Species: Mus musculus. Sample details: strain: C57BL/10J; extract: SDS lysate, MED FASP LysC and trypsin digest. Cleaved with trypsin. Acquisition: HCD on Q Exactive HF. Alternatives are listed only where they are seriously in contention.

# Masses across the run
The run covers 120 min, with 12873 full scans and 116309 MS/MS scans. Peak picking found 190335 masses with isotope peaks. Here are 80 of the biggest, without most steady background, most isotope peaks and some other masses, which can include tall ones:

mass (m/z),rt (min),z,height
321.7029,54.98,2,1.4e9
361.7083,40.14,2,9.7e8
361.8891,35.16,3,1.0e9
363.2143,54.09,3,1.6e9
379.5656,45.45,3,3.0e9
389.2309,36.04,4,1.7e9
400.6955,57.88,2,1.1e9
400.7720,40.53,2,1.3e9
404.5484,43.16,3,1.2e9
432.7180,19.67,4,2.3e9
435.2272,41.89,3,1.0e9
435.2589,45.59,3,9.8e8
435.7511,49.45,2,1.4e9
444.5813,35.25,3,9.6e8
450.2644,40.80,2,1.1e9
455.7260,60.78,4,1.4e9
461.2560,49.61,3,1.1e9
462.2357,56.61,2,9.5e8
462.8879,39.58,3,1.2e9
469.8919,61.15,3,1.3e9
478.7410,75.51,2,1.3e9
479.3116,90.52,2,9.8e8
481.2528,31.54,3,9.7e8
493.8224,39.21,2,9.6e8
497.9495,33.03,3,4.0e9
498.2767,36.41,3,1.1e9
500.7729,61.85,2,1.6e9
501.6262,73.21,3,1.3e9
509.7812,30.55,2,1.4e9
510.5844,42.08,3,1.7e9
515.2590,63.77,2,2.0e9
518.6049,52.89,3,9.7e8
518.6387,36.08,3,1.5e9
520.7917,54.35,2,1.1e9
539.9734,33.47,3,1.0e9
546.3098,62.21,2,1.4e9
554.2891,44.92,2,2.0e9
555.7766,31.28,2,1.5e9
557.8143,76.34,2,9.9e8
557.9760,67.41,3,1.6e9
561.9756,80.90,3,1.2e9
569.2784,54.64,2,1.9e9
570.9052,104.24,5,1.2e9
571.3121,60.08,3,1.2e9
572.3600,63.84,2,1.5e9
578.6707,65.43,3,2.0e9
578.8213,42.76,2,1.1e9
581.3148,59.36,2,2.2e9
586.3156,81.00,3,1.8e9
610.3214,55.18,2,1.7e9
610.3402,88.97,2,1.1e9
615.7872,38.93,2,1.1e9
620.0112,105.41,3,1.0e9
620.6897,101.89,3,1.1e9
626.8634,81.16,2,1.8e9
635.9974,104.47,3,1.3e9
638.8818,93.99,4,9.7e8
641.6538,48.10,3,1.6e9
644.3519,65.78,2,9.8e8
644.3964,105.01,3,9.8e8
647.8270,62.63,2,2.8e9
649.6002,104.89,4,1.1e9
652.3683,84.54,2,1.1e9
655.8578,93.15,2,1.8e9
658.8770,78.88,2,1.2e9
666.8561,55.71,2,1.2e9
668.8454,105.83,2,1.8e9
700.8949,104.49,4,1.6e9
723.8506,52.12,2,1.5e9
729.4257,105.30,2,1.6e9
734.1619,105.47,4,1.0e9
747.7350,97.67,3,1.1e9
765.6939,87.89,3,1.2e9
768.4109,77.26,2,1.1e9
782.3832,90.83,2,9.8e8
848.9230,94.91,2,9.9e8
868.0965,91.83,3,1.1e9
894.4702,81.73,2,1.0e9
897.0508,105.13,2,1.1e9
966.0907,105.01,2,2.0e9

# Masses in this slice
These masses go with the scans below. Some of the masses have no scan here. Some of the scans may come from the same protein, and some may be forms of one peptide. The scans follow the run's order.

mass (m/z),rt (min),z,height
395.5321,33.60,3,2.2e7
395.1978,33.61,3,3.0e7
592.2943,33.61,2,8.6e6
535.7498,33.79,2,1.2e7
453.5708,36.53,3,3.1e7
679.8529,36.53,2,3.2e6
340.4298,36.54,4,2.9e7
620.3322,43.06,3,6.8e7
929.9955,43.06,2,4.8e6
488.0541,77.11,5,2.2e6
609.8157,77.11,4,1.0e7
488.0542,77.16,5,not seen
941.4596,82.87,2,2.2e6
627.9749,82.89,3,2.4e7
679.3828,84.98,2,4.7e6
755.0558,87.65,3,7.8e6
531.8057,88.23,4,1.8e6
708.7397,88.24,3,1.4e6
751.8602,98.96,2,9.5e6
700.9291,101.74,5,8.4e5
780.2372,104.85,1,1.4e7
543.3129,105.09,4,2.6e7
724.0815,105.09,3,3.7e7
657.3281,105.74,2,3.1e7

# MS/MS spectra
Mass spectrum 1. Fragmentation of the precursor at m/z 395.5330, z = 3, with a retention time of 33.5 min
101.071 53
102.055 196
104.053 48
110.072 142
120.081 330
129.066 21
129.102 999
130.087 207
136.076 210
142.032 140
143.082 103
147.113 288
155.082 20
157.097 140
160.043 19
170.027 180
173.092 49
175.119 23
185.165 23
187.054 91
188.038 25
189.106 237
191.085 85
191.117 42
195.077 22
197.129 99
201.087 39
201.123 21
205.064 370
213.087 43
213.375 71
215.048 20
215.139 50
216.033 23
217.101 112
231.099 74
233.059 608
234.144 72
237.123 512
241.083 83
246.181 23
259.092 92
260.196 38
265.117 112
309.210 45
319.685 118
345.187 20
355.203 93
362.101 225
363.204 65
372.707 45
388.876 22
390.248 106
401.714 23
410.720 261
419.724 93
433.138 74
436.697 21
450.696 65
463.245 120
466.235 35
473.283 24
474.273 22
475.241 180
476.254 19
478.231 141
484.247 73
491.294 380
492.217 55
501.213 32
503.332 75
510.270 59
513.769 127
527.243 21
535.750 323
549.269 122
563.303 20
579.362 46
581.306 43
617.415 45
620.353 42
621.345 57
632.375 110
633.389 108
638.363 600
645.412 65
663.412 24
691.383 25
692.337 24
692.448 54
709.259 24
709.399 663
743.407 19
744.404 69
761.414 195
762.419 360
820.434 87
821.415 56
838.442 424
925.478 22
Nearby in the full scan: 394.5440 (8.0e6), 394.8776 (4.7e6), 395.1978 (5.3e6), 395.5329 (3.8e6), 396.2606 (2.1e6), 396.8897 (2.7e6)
Fragment matches: 147.113 = y1 | 234.144 = y2 | 390.248 = y3 | 491.294 = y4 | 638.363 = y5 | 319.685 = y5^2+ | 709.399 = y6 | 355.203 = y6^2+ | 838.442 = y7 | 419.724 = y7^2+ | 484.247 = y8^2+ | 535.750 = y9^2+ | 217.101 = b2 | 129.102 = y1-H2O | 130.087 = y1-NH3 | 473.283 = y4-H2O | 620.353 = y5-H2O | 691.383 = y6-H2O | 820.434 = y7-H2O | 821.415 = y7-NH3 | 410.720 = y7-H2O^2+ | 475.241 = y8-H2O^2+ | 189.106 = a2 | 345.187 = internal-TRS | 362.101 = internal-CEE | 433.138 = internal-CEEA | 102.055 = imm. E | 120.081 = imm. F
Possible peptides:
1. ICEEAFTRSK selected as M+1 - secure, 99%

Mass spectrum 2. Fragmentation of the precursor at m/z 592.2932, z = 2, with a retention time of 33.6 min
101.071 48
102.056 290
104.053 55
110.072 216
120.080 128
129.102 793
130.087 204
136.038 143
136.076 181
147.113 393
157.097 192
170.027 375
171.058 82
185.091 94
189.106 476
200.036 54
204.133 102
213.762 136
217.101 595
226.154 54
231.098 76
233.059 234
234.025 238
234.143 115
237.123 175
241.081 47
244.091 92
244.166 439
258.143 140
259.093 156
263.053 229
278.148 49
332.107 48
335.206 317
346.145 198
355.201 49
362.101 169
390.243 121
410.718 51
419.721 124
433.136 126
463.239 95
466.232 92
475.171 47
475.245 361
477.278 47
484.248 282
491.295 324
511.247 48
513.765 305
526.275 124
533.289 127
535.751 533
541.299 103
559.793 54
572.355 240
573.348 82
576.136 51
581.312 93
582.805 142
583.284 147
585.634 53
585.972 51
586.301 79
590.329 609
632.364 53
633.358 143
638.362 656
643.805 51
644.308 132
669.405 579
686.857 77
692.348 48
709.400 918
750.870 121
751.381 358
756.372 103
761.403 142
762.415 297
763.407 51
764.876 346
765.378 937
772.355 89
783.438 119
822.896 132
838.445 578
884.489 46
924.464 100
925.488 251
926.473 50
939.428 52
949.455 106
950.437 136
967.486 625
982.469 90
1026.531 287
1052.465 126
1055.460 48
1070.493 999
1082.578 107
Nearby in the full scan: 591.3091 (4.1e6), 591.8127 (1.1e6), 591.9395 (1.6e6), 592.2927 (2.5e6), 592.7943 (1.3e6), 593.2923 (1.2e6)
Fragment matches: 147.113 = y1 | 234.143 = y2 | 390.243 = y3 | 491.295 = y4 | 638.362 = y5 | 709.400 = y6 | 355.201 = y6^2+ | 838.445 = y7 | 419.721 = y7^2+ | 967.486 = y8 | 484.248 = y8^2+ | 1070.493 = y9 | 535.751 = y9^2+ | 217.101 = b2 | 346.145 = b3 | 950.437 = b8 | 129.102 = y1-H2O | 130.087 = y1-NH3 | 410.718 = y7-H2O^2+ | 475.245 = y8-H2O^2+ | 1052.465 = y9-H2O | 189.106 = a2 | 583.284 = precursor-H2O^2+ | 362.101 = internal-CEE | 433.136 = internal-CEEA | 102.056 = imm. E | 120.080 = imm. F
Possible peptides:
1. ICEEAFTRSK - secure, 99%

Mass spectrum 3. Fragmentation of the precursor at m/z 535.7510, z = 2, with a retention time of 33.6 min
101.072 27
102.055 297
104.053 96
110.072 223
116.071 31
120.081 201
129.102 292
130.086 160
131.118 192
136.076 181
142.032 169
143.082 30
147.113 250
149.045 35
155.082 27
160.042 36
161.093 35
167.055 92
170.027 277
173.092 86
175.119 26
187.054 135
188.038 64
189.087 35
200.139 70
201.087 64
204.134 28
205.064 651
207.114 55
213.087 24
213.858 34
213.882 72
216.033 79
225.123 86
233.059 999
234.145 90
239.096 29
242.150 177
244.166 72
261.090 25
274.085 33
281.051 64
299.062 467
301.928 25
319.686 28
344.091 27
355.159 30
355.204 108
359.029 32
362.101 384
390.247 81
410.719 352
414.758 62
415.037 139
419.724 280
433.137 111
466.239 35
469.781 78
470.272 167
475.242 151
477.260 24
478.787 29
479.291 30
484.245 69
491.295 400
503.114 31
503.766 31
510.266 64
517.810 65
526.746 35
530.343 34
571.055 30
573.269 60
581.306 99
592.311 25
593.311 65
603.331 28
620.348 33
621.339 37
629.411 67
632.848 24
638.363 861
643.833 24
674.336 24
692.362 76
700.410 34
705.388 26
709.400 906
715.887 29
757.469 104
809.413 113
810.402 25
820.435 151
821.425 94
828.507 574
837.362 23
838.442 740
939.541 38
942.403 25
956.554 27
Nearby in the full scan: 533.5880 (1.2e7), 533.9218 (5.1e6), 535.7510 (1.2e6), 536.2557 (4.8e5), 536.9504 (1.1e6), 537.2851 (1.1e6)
Relative to scan 2, the neutral mass is about 113.08 Da lighter. Shared peaks include that scan's y3, y4, y5, y6, y6^2+, y7, y7^2+ and y8^2+. Shifted by that mass: that scan's b3 to 233.059 (b2 here), b8 to 837.362 (b7 here).
Fragment matches: 147.113 = y1 | 234.145 = y2 | 390.247 = y3 | 491.295 = y4 | 638.363 = y5 | 319.686 = y5^2+ | 709.400 = y6 | 355.204 = y6^2+ | 838.442 = y7 | 419.724 = y7^2+ | 484.245 = y8^2+ | 233.059 = b2 | 362.101 = b3 | 433.137 = b4 | 837.362 = b7 | 129.102 = y1-H2O | 130.086 = y1-NH3 | 620.348 = y5-H2O | 621.339 = y5-NH3 | 820.435 = y7-H2O | 410.719 = y7-H2O^2+ | 475.242 = y8-H2O^2+ | 344.091 = b3-H2O | 205.064 = a2 | 526.746 = precursor-H2O^2+ | 173.092 = internal-EA-CO | 201.087 = internal-EA | 102.055 = imm. E | 120.081 = imm. F
Possible peptides:
1. CEEAFTRSK - secure, 99%

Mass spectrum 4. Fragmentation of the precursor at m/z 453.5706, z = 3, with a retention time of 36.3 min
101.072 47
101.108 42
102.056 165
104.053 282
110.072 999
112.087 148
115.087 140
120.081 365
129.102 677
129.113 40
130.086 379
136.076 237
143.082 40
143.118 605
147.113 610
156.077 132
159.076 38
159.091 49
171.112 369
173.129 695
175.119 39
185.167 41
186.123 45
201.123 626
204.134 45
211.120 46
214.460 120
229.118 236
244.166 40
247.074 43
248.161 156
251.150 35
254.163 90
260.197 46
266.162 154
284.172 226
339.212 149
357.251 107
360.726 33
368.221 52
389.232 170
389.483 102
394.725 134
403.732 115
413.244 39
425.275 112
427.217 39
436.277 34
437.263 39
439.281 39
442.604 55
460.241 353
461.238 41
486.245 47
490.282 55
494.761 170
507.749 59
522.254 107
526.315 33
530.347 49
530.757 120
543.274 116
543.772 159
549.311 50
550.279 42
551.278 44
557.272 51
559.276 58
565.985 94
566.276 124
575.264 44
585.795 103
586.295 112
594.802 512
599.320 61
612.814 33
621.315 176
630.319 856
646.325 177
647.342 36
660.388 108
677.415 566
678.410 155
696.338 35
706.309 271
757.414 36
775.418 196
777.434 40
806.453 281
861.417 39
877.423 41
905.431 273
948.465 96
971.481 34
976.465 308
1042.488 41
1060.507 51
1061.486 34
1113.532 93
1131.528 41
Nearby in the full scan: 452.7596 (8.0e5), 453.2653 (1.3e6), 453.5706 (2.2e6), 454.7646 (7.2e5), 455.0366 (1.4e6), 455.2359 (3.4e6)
Fragment matches: 147.113 = y1 | 284.172 = y2 | 646.325 = y5 | 494.761 = y7^2+ | 559.276 = y8^2+ | 594.802 = y9^2+ | 630.319 = y10^2+ | 171.112 = b2 | 557.272 = b5 | 129.102 = y1-H2O | 130.086 = y1-NH3 | 266.162 = y2-H2O | 971.481 = y7-NH3 | 486.245 = y7-NH3^2+ | 550.279 = y8-H2O^2+ | 585.795 = y9-H2O^2+ | 586.295 = y9-NH3^2+ | 621.315 = y10-H2O^2+ | 696.338 = b6-NH3 | 143.118 = a2 | 101.108 = imm. K | 102.056 = imm. E | 110.072 = imm. H | 112.087 = imm. R-NH3 | 120.081 = imm. F | 129.113 = imm. R | 159.091 = imm. W
Possible peptides:
1. VAAEWRNTFHK - secure, 99%

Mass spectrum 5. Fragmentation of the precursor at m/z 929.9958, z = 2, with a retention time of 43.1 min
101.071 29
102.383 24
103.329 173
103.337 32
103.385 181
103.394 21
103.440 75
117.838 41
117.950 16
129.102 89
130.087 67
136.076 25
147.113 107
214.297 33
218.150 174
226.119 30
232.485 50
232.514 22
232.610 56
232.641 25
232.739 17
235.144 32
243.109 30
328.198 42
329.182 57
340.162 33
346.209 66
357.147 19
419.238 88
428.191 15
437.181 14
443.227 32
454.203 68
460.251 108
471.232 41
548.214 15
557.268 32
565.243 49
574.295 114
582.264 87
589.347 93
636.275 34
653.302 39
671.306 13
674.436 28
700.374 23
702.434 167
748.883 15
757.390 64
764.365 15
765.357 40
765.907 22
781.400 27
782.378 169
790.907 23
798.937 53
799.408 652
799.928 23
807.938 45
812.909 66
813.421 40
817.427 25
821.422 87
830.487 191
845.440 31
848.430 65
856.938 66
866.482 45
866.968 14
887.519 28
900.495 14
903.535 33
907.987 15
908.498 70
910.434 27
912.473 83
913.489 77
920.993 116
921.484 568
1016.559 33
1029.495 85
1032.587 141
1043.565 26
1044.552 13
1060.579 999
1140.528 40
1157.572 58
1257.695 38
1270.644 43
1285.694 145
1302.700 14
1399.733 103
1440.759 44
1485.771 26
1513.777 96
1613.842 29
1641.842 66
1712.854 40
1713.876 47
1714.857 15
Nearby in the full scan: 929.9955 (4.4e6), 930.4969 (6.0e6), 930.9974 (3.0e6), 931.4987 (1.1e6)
Fragment matches: 147.113 = y1 | 218.150 = y2 | 346.209 = y3 | 460.251 = y4 | 574.295 = y5 | 799.408 = y7 | 1029.495 = y9 | 1157.572 = y10 | 1270.644 = y11 | 1440.759 = y13 | 798.937 = y14^2+ | 419.238 = b3 | 589.347 = b5 | 702.434 = b6 | 830.487 = b7 | 1060.579 = b9 | 1285.694 = b11 | 1399.733 = b12 | 700.374 = b12^2+ | 1513.777 = b13 | 757.390 = b13^2+ | 1641.842 = b14 | 821.422 = b14^2+ | 1712.854 = b15 | 856.938 = b15^2+ | 129.102 = y1-H2O | 130.087 = y1-NH3 | 328.198 = y3-H2O | 329.182 = y3-NH3 | 443.227 = y4-NH3 | 557.268 = y5-NH3 | 782.378 = y7-NH3 | 910.434 = y8-H2O | 1140.528 = y10-NH3 | 1043.565 = b9-NH3 | 748.883 = b13-NH3^2+ | 812.909 = b14-NH3^2+ | 848.430 = b15-NH3^2+ | 235.144 = a2 | 674.436 = a6 | 1032.587 = a9 | 1257.695 = a11 | 1613.842 = a14 | 920.993 = precursor-H2O^2+ | 921.484 = precursor-NH3^2+ | 226.119 = internal-PQ | 243.109 = internal-QN | 340.162 = internal-PQN | 428.191 = internal-NNQA | 454.203 = internal-PQNN | 582.264 = internal-PQNNQ | 653.302 = internal-PQNNQA | 101.071 = imm. Q | 136.076 = imm. Y
Possible peptides:
1. YVRGLLQTEPQNNQAK - secure, 99%

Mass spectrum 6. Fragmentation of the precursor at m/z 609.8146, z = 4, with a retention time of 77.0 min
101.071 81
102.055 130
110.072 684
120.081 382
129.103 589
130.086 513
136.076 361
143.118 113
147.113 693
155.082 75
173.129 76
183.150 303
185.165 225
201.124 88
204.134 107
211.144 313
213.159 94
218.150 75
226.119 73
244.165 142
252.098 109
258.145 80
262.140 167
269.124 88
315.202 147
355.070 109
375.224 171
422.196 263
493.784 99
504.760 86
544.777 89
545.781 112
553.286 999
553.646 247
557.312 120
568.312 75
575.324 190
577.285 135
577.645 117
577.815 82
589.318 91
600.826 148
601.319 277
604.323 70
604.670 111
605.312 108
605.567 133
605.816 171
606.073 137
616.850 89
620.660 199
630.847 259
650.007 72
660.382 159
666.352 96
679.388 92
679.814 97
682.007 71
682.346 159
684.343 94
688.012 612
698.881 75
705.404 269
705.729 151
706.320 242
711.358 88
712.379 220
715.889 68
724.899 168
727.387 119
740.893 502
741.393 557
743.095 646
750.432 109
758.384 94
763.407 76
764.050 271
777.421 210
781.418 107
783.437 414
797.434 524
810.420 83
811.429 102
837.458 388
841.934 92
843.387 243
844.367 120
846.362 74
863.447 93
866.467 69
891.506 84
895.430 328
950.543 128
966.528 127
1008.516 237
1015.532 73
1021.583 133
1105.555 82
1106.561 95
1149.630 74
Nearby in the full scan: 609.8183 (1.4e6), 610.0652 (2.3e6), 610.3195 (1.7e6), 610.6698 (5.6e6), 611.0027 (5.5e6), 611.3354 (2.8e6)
Fragment matches: 147.113 = y1 | 262.140 = y2 | 375.224 = y3 | 577.285 = y5 | 706.320 = y6 | 843.387 = y7 | 422.196 = y7^2+ | 557.312 = b10^2+ | 630.847 = b11^2+ | 712.379 = b12^2+ | 740.893 = b13^2+ | 797.434 = b14^2+ | 577.645 = b15^3+ | 620.660 = b16^3+ | 688.012 = b18^3+ | 764.050 = b20^3+ | 129.103 = y1-H2O | 130.086 = y1-NH3 | 269.124 = b2-NH3 | 102.055 = a1 | 605.312 = precursor-H2O^4+ | 258.145 = internal-TVG | 110.072 = imm. H | 120.081 = imm. F | 136.076 = imm. Y | 605.567 = precursor-H2O^4+ isotope | 605.816 = precursor-H2O^4+ 2nd isotope | 606.073 = precursor-H2O^4+ 3rd isotope | 741.393 = b13^2+ isotope
Possible peptides:
1. ERLRMLTVGGFYGLHESDLDK - secure, 99%

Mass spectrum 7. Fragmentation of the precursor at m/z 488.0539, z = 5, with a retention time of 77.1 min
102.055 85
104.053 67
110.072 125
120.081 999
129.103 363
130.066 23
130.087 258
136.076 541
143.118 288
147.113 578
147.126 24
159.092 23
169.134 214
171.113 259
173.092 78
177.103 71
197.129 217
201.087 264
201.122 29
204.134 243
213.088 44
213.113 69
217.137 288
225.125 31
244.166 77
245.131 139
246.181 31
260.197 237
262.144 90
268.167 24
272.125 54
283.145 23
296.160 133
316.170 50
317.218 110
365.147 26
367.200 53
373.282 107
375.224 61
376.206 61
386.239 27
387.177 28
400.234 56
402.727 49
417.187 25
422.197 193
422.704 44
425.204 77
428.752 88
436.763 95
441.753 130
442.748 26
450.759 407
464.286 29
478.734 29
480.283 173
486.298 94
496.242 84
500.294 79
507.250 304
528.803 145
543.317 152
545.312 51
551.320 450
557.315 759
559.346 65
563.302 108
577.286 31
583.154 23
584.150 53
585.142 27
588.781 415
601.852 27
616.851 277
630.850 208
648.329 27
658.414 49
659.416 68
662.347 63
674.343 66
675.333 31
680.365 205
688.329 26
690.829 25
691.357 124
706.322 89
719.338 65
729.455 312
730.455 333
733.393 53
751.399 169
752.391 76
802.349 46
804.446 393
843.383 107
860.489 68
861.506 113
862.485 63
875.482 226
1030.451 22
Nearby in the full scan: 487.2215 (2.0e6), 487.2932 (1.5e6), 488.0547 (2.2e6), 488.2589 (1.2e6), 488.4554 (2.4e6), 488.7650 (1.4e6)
Same neutral mass as scan 6, at another charge and at about the same time. Recurring here: scan 6's b11^2+, y1, y2, y3, y5, y6, y7 and y7^2+.
Fragment matches: 147.113 = y1 | 262.144 = y2 | 375.224 = y3 | 577.286 = y5 | 706.322 = y6 | 843.383 = y7 | 422.197 = y7^2+ | 478.734 = y8^2+ | 507.250 = y9^2+ | 588.781 = y10^2+ | 690.829 = y12^2+ | 719.338 = y13^2+ | 400.234 = b6^2+ | 450.759 = b7^2+ | 500.294 = b8^2+ | 528.803 = b9^2+ | 557.315 = b10^2+ | 630.850 = b11^2+ | 129.103 = y1-H2O | 130.087 = y1-NH3 | 441.753 = b7-H2O^2+ | 102.055 = a1 | 143.118 = internal-GL-CO | 171.113 = internal-GL | 201.122 = internal-TV | 217.137 = internal-ML-CO | 245.131 = internal-ML | 104.053 = imm. M | 110.072 = imm. H | 120.081 = imm. F | 136.076 = imm. Y
Possible peptides:
1. ERLRMLTVGGFYGLHESDLDK - secure, 99%

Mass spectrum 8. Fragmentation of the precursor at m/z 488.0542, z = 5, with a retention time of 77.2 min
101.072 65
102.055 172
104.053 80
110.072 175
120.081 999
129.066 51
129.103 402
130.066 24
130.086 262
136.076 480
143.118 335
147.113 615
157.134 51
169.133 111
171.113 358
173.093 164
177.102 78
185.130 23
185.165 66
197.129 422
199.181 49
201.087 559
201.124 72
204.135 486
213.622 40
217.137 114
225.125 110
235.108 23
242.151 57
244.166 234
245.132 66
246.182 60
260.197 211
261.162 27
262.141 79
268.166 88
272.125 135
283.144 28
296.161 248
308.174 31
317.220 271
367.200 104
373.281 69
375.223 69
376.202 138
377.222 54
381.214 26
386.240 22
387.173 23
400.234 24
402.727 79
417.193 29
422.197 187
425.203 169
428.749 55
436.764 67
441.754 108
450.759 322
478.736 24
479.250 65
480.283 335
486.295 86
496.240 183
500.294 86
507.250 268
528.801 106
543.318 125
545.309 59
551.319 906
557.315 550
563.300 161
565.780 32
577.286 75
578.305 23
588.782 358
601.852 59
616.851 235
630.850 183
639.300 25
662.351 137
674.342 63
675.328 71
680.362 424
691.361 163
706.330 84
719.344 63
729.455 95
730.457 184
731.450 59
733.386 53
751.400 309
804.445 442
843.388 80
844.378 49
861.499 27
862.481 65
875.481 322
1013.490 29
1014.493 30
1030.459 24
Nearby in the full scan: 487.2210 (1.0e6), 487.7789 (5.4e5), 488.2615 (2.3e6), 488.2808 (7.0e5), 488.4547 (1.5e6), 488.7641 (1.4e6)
The same precursor as scan 7 and at about the same time. Shared peaks include scan 7's y5, y6, y7, y7^2+, y8^2+, y9^2+, y10^2+ and y13^2+.
Fragment matches: 147.113 = y1 | 262.141 = y2 | 375.223 = y3 | 577.286 = y5 | 706.330 = y6 | 843.388 = y7 | 422.197 = y7^2+ | 478.736 = y8^2+ | 1013.490 = y9 | 507.250 = y9^2+ | 588.782 = y10^2+ | 719.344 = y13^2+ | 400.234 = b6^2+ | 450.759 = b7^2+ | 500.294 = b8^2+ | 528.801 = b9^2+ | 557.315 = b10^2+ | 630.850 = b11^2+ | 129.103 = y1-H2O | 130.086 = y1-NH3 | 441.754 = b7-H2O^2+ | 102.055 = a1 | 308.174 = internal-GLH | 104.053 = imm. M | 110.072 = imm. H | 120.081 = imm. F | 136.076 = imm. Y | 1014.493 = y9 isotope
Possible peptides:
1. ERLRMLTVGGFYGLHESDLDK - secure, 99%

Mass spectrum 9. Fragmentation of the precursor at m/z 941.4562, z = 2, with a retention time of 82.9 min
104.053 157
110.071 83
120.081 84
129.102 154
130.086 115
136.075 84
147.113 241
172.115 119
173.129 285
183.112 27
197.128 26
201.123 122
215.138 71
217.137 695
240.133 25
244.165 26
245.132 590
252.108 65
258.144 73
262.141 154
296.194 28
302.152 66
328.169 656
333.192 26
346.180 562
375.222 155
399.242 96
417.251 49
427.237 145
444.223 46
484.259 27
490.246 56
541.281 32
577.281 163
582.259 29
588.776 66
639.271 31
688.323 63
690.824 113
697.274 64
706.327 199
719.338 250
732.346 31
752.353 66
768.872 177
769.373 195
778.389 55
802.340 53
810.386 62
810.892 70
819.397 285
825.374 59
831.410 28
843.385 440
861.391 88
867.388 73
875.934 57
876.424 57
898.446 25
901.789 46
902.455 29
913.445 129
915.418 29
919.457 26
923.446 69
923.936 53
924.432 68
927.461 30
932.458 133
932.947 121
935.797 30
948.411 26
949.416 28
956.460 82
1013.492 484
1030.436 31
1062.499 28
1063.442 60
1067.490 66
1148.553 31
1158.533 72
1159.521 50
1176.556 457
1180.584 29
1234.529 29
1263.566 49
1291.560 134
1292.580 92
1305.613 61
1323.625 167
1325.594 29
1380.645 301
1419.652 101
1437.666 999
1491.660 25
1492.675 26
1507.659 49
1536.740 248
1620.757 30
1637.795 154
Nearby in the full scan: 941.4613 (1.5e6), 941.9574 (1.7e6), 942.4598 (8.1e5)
Against scan 6, the neutral mass is about 554.33 Da lighter. Recurring here: scan 6's y1, y2, y3, y5, y6 and y7.
Fragment matches: 147.113 = y1 | 262.141 = y2 | 375.222 = y3 | 490.246 = y4 | 577.281 = y5 | 706.327 = y6 | 843.385 = y7 | 956.460 = y8 | 1013.492 = y9 | 1176.556 = y10 | 588.776 = y10^2+ | 1323.625 = y11 | 1380.645 = y12 | 690.824 = y12^2+ | 1437.666 = y13 | 719.338 = y13^2+ | 1536.740 = y14 | 768.872 = y14^2+ | 1637.795 = y15 | 819.397 = y15^2+ | 875.934 = y16^2+ | 245.132 = b2 | 346.180 = b3 | 1305.613 = b12 | 1620.757 = b15 | 810.892 = b15^2+ | 129.102 = y1-H2O | 130.086 = y1-NH3 | 688.323 = y6-H2O | 825.374 = y7-H2O | 1158.533 = y10-H2O | 1159.521 = y10-NH3 | 1419.652 = y13-H2O | 810.386 = y15-H2O^2+ | 328.169 = b3-H2O | 427.237 = b4-H2O | 484.259 = b5-H2O | 541.281 = b6-H2O | 217.137 = a2 | 932.458 = precursor-H2O^2+ | 932.947 = precursor-NH3^2+ | 173.129 = internal-TV-CO | 183.112 = internal-TV-H2O | 197.128 = internal-LT-H2O | 201.123 = internal-TV | 215.138 = internal-LT | 240.133 = internal-TVG-H2O | 258.144 = internal-TVG | 104.053 = imm. M | 110.071 = imm. H | 120.081 = imm. F | 136.075 = imm. Y | 769.373 = y14^2+ isotope
Possible peptides:
1. MLTVGGFYGLHESDLDK - secure, 99%

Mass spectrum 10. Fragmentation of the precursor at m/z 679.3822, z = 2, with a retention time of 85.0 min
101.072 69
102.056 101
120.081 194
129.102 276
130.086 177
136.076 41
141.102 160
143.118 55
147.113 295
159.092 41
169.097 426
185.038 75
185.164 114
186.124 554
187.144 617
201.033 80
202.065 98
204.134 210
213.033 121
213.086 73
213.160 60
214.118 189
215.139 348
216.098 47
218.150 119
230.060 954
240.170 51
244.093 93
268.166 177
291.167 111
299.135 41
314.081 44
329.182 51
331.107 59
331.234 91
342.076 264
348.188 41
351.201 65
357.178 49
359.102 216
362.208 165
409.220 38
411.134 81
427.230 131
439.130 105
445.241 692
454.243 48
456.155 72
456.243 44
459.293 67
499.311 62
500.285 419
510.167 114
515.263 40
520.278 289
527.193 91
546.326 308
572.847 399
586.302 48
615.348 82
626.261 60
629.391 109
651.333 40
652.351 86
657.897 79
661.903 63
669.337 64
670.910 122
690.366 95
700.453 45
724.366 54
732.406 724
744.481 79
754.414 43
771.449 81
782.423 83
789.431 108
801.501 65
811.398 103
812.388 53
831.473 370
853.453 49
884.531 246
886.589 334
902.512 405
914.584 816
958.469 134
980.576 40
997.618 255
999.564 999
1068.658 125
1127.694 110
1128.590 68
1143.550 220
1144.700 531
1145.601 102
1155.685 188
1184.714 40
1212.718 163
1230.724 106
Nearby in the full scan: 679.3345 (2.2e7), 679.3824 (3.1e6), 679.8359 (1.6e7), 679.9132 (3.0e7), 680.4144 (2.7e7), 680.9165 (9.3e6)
Fragment matches: 147.113 = y1 | 690.366 = y6 | 789.431 = y7 | 902.512 = y8 | 1145.601 = y10 | 213.160 = b2 | 456.243 = b4 | 129.102 = y1-H2O | 130.086 = y1-NH3 | 586.302 = y5-NH3 | 185.164 = a2 | 102.056 = imm. E
Possible peptides:
1. VLNELVSVEDLK - favoured, 65%
2. other - outside chance, 35%

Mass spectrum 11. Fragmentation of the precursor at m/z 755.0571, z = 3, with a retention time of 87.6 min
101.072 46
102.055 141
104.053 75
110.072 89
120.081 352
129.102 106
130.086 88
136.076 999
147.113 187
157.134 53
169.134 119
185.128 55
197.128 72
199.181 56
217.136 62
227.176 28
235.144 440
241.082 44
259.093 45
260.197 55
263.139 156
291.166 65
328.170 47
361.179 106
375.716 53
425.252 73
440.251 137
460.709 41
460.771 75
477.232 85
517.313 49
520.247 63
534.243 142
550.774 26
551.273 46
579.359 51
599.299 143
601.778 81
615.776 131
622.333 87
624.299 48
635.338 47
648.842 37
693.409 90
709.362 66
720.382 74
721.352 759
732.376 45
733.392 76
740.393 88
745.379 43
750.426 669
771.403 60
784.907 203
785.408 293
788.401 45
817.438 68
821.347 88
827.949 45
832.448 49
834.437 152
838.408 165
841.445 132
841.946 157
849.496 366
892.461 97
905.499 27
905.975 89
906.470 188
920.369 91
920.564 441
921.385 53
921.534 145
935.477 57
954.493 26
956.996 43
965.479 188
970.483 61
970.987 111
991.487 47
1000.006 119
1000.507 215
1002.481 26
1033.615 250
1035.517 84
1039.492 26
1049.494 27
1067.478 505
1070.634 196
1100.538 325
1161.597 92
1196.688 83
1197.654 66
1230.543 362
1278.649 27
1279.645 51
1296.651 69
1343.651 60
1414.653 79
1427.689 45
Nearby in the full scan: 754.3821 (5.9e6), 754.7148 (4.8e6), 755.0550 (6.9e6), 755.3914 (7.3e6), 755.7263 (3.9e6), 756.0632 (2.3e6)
Fragment matches: 147.113 = y1 | 260.197 = y2 | 579.359 = y4 | 693.409 = y5 | 750.426 = y6 | 375.716 = y6^2+ | 849.496 = y7 | 425.252 = y7^2+ | 460.771 = y8^2+ | 1033.615 = y9 | 517.313 = y9^2+ | 1196.688 = y10 | 259.093 = b2 | 821.347 = b6 | 460.709 = b7^2+ | 1067.478 = b8 | 534.243 = b8^2+ | 1230.543 = b9 | 615.776 = b9^2+ | 1414.653 = b11 | 1002.481 = b16^2+ | 129.102 = y1-H2O | 130.086 = y1-NH3 | 733.392 = y6-NH3 | 241.082 = b2-H2O | 102.055 = a1 | 1039.492 = a8 | 101.072 = imm. Q | 120.081 = imm. F | 136.076 = imm. Y
Possible peptides:
1. EEQRDYVFYLAVGNYRLK - secure, 99%

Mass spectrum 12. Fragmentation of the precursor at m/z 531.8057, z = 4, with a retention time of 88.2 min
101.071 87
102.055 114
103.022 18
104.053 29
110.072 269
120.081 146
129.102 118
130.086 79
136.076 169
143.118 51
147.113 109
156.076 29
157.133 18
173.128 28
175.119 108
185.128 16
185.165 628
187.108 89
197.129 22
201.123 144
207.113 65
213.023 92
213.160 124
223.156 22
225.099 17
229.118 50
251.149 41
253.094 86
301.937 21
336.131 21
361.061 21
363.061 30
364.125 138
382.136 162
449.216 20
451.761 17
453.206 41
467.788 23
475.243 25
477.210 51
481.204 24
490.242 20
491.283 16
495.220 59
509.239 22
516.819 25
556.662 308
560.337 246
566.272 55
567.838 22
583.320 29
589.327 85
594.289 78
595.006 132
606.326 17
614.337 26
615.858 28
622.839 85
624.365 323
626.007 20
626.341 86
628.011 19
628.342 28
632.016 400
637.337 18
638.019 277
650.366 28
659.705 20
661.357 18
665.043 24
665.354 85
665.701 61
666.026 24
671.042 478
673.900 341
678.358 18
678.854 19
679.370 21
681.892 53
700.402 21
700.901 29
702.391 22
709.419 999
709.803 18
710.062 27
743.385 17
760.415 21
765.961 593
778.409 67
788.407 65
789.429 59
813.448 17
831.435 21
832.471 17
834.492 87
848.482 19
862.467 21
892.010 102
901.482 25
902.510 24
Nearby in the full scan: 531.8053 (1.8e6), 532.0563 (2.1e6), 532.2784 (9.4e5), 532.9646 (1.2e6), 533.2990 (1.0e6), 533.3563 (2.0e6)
Fragment matches: 175.119 = y1 | 650.366 = y5 | 516.819 = y8^2+ | 560.337 = y9^2+ | 624.365 = y10^2+ | 673.900 = y11^2+ | 709.419 = y12^2+ | 765.961 = y13^2+ | 834.492 = y14^2+ | 556.662 = y14^3+ | 892.010 = y15^2+ | 595.006 = y15^3+ | 638.019 = y16^3+ | 671.042 = y17^3+ | 213.160 = b2 | 594.289 = b5 | 778.409 = b7 | 789.429 = y6-NH3 | 451.761 = y7-NH3^2+ | 615.858 = y10-NH3^2+ | 700.901 = y12-NH3^2+ | 185.165 = a2 | 157.133 = internal-LA-CO | 173.128 = internal-SL-CO | 185.128 = internal-LA | 201.123 = internal-SL | 223.156 = internal-HL-CO | 225.099 = internal-DH-CO | 229.118 = internal-VE | 251.149 = internal-HL | 253.094 = internal-DH | 364.125 = internal-EDH-H2O | 382.136 = internal-EDH | 481.204 = internal-VEDH | 495.220 = internal-EDHL | 101.071 = imm. Q | 102.055 = imm. E | 110.072 = imm. H | 136.076 = imm. Y
Possible peptides:
1. LVEDHLAVQSLIRAYQIR - secure, 99%

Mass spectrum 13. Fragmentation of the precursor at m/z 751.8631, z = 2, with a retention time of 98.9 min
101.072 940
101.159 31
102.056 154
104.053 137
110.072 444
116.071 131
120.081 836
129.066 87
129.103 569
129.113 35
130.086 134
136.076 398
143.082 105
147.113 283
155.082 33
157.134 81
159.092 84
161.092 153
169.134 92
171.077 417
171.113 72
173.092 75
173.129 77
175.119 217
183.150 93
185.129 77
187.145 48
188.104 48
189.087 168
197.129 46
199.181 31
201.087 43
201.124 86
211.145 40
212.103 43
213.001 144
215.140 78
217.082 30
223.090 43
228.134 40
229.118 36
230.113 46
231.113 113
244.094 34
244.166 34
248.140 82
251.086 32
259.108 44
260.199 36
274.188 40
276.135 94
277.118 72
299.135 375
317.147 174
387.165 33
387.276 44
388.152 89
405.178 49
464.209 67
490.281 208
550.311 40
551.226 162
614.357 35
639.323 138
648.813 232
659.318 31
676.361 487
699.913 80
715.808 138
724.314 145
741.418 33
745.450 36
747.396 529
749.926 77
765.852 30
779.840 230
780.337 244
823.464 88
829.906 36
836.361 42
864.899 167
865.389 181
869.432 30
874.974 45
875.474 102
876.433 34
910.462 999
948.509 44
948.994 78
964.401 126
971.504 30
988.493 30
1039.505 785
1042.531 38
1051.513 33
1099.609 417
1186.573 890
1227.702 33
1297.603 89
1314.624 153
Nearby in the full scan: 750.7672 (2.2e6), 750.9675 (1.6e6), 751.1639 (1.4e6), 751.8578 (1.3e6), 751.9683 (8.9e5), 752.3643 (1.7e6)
Fragment matches: 175.119 = y1 | 274.188 = y2 | 387.276 = y3 | 490.281 = y4 | 676.361 = y5 | 747.396 = y6 | 910.462 = y7 | 1039.505 = y8 | 1186.573 = y9 | 1314.624 = y10 | 189.087 = b2 | 317.147 = b3 | 464.209 = b4 | 1297.603 = y10-NH3 | 648.813 = y10-H2O^2+ | 171.077 = b2-H2O | 299.135 = b3-H2O | 161.092 = a2 | 212.103 = internal-TQ-H2O | 230.113 = internal-TQ | 248.140 = internal-QF-CO | 259.108 = internal-FE-H2O | 276.135 = internal-QF | 277.118 = internal-FE | 387.165 = internal-QFE-H2O | 405.178 = internal-QFE | 101.072 = imm. Q | 102.056 = imm. E | 120.081 = imm. F | 129.113 = imm. R | 136.076 = imm. Y | 159.092 = imm. W
Possible peptides:
1. STQFEYAWCLVR - secure, 99%

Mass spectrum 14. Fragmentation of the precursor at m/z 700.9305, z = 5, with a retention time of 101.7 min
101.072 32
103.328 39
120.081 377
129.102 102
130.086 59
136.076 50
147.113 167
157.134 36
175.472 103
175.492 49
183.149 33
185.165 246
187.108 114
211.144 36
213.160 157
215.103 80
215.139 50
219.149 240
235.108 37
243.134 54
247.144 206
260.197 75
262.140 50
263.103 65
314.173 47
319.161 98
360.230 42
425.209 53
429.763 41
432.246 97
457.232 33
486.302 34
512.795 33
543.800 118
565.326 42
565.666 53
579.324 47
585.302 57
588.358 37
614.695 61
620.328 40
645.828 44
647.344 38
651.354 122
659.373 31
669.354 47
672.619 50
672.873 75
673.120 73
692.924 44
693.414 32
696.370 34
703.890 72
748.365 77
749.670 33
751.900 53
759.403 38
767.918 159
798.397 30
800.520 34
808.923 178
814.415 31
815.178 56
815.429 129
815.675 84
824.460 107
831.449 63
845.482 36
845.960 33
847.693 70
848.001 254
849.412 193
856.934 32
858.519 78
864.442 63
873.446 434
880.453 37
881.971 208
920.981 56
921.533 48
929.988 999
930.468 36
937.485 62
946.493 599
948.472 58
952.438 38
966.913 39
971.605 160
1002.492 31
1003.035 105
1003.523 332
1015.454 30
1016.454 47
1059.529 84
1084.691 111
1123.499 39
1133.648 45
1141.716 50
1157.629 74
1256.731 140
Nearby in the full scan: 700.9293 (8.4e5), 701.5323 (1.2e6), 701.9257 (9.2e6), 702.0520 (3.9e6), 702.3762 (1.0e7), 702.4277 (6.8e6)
Fragment matches: 147.113 = y1 | 651.354 = y5 | 880.453 = y7 | 215.103 = b2 | 314.173 = b3 | 814.415 = b14^2+ | 1123.499 = b19^2+ | 129.102 = y1-H2O | 130.086 = y1-NH3 | 187.108 = a2 | 101.072 = imm. Q | 120.081 = imm. F | 136.076 = imm. Y
Possible peptides:
1. DVVVDLVCYRRN[Deamidated]GHNEMDEPMFTQPLMYK - uncertain, 45%
2. DVVVDLVCYRRNGHN[Deamidated]EMDEPMFTQPLMYK - outside chance, 5%
3. other - uncertain, 50%
Positional isomers that this scan does not fully resolve.

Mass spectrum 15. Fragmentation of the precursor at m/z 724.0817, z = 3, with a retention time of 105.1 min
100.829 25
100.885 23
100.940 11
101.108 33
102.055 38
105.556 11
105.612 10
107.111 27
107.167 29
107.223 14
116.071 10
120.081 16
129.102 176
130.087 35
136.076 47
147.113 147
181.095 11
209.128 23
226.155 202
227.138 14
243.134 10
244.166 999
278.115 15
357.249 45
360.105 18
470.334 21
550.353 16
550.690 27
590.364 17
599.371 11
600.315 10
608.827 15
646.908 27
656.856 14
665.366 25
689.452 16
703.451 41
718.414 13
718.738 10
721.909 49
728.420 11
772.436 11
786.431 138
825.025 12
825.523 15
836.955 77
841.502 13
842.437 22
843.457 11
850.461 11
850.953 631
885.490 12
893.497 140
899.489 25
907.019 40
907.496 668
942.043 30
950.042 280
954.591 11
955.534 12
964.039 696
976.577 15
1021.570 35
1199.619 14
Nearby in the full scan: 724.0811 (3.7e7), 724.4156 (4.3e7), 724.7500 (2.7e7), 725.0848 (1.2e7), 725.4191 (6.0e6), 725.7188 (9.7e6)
Fragment matches: 147.113 = y1 | 244.166 = y2 | 357.249 = y3 | 470.334 = y4 | 599.371 = y5 | 728.420 = y6 | 841.502 = y7 | 954.591 = y8 | 825.025 = y14^2+ | 278.115 = b2 | 608.827 = b10^2+ | 665.366 = b11^2+ | 721.909 = b12^2+ | 786.431 = b13^2+ | 850.953 = b14^2+ | 907.496 = b15^2+ | 964.039 = b16^2+ | 129.102 = y1-H2O | 130.087 = y1-NH3 | 226.155 = y2-H2O | 227.138 = y2-NH3 | 1199.619 = b10-NH3 | 600.315 = b10-NH3^2+ | 656.856 = b11-NH3^2+ | 842.437 = b14-NH3^2+ | 243.134 = internal-LE | 101.108 = imm. K | 102.055 = imm. E | 136.076 = imm. Y | 825.523 = y14^2+ isotope
Possible peptides:
1. YNEDIRRGIVLLEELLPK - secure, 99%

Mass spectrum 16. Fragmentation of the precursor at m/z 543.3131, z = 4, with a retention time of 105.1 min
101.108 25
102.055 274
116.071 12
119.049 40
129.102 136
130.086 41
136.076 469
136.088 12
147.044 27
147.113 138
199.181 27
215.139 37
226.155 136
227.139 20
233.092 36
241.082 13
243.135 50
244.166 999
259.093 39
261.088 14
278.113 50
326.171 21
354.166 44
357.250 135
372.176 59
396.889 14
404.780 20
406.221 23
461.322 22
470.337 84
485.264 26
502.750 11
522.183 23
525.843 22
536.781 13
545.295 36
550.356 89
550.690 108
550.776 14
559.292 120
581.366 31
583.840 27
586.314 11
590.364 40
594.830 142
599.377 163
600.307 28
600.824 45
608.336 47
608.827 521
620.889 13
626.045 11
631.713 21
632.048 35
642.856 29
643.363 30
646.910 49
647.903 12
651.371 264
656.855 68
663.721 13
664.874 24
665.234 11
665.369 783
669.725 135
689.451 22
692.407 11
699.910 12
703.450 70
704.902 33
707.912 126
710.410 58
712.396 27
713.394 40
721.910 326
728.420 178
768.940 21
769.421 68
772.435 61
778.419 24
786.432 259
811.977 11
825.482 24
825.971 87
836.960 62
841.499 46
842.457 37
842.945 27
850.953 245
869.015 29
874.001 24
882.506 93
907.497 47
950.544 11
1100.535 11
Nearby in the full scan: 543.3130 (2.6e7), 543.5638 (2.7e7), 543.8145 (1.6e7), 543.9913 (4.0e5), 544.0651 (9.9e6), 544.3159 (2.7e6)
The same neutral mass as scan 15, in a different charge state and at about the same time. Recurring here: scan 15's b15^2+, y1, y2, y3, y4, y5, y6 and y7.
Fragment matches: 147.113 = y1 | 244.166 = y2 | 357.250 = y3 | 470.337 = y4 | 599.377 = y5 | 728.420 = y6 | 841.499 = y7 | 550.356 = y14^3+ | 631.713 = y16^3+ | 669.725 = y17^3+ | 278.113 = b2 | 522.183 = b4 | 502.750 = b8^2+ | 559.292 = b9^2+ | 608.827 = b10^2+ | 406.221 = b10^3+ | 665.369 = b11^2+ | 721.910 = b12^2+ | 786.432 = b13^2+ | 850.953 = b14^2+ | 907.497 = b15^2+ | 129.102 = y1-H2O | 130.086 = y1-NH3 | 226.155 = y2-H2O | 227.139 = y2-NH3 | 581.366 = y5-H2O | 710.410 = y6-H2O | 261.088 = b2-NH3 | 550.776 = b9-NH3^2+ | 600.307 = b10-NH3^2+ | 656.855 = b11-NH3^2+ | 713.394 = b12-NH3^2+ | 215.139 = internal-LE-CO | 241.082 = internal-EE-H2O | 243.135 = internal-LE | 259.093 = internal-EE | 354.166 = internal-LEE-H2O | 372.176 = internal-LEE | 485.264 = internal-LLEE | 101.108 = imm. K | 102.055 = imm. E | 136.076 = imm. Y | 550.690 = y14^3+ isotope | 632.048 = y16^3+ isotope
Possible peptides:
1. YNEDIRRGIVLLEELLPK - secure, 99%

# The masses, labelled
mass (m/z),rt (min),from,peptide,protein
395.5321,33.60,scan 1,ICEEAFTRSK selected as M+1,Ogdh
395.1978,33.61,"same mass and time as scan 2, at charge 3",ICEEAFTRSK,Ogdh
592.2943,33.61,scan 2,ICEEAFTRSK,Ogdh
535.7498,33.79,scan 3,CEEAFTRSK,Ogdh
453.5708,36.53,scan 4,VAAEWRNTFHK,Ogdh
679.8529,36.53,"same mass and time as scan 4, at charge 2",VAAEWRNTFHK,Ogdh
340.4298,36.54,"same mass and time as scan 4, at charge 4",VAAEWRNTFHK,Ogdh
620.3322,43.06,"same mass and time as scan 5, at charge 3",YVRGLLQTEPQNNQAK,Fis1
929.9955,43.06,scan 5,YVRGLLQTEPQNNQAK,Fis1
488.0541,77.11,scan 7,ERLRMLTVGGFYGLHESDLDK,a variant or close relative of Ogdh
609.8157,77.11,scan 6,ERLRMLTVGGFYGLHESDLDK,a variant or close relative of Ogdh
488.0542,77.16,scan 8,ERLRMLTVGGFYGLHESDLDK,a variant or close relative of Ogdh
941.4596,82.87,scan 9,MLTVGGFYGLHESDLDK,a variant or close relative of Ogdh
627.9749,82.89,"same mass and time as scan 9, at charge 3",MLTVGGFYGLHESDLDK,a variant or close relative of Ogdh
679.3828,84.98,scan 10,VLNELVSVEDLK (uncertain),"Fis1, if the peptide is right"
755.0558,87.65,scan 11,EEQRDYVFYLAVGNYRLK,Fis1
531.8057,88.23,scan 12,LVEDHLAVQSLIRAYQIR,Ogdh
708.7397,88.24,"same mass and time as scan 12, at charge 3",LVEDHLAVQSLIRAYQIR,Ogdh
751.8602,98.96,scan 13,STQFEYAWCLVR,Fis1
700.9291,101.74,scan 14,DVVVDLVCYRRN[Deamidated]GHNEMDEPMFTQPLMYK (only a guess),"Ogdh, if the peptide is right"
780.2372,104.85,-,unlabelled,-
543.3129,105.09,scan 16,YNEDIRRGIVLLEELLPK,Fis1
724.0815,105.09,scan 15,YNEDIRRGIVLLEELLPK,Fis1
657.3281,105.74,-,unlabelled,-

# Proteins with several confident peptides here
- Scans 1, 2, 3, 4, 6, 7, 8, 9 and 12: 6 peptides of 2-oxoglutarate dehydrogenase complex component E1 (Ogdh, Q60597) or of its close relatives. Scan 14 may belong here too.
- Scans 5, 11, 13, 15 and 16: 4 peptides of Mitochondrial fission 1 protein (Fis1, Q9CQ92). These scans cover residues 33-44, 47-64, 68-85 and 93-108 of its 152 residues. Scan 10 may belong here too.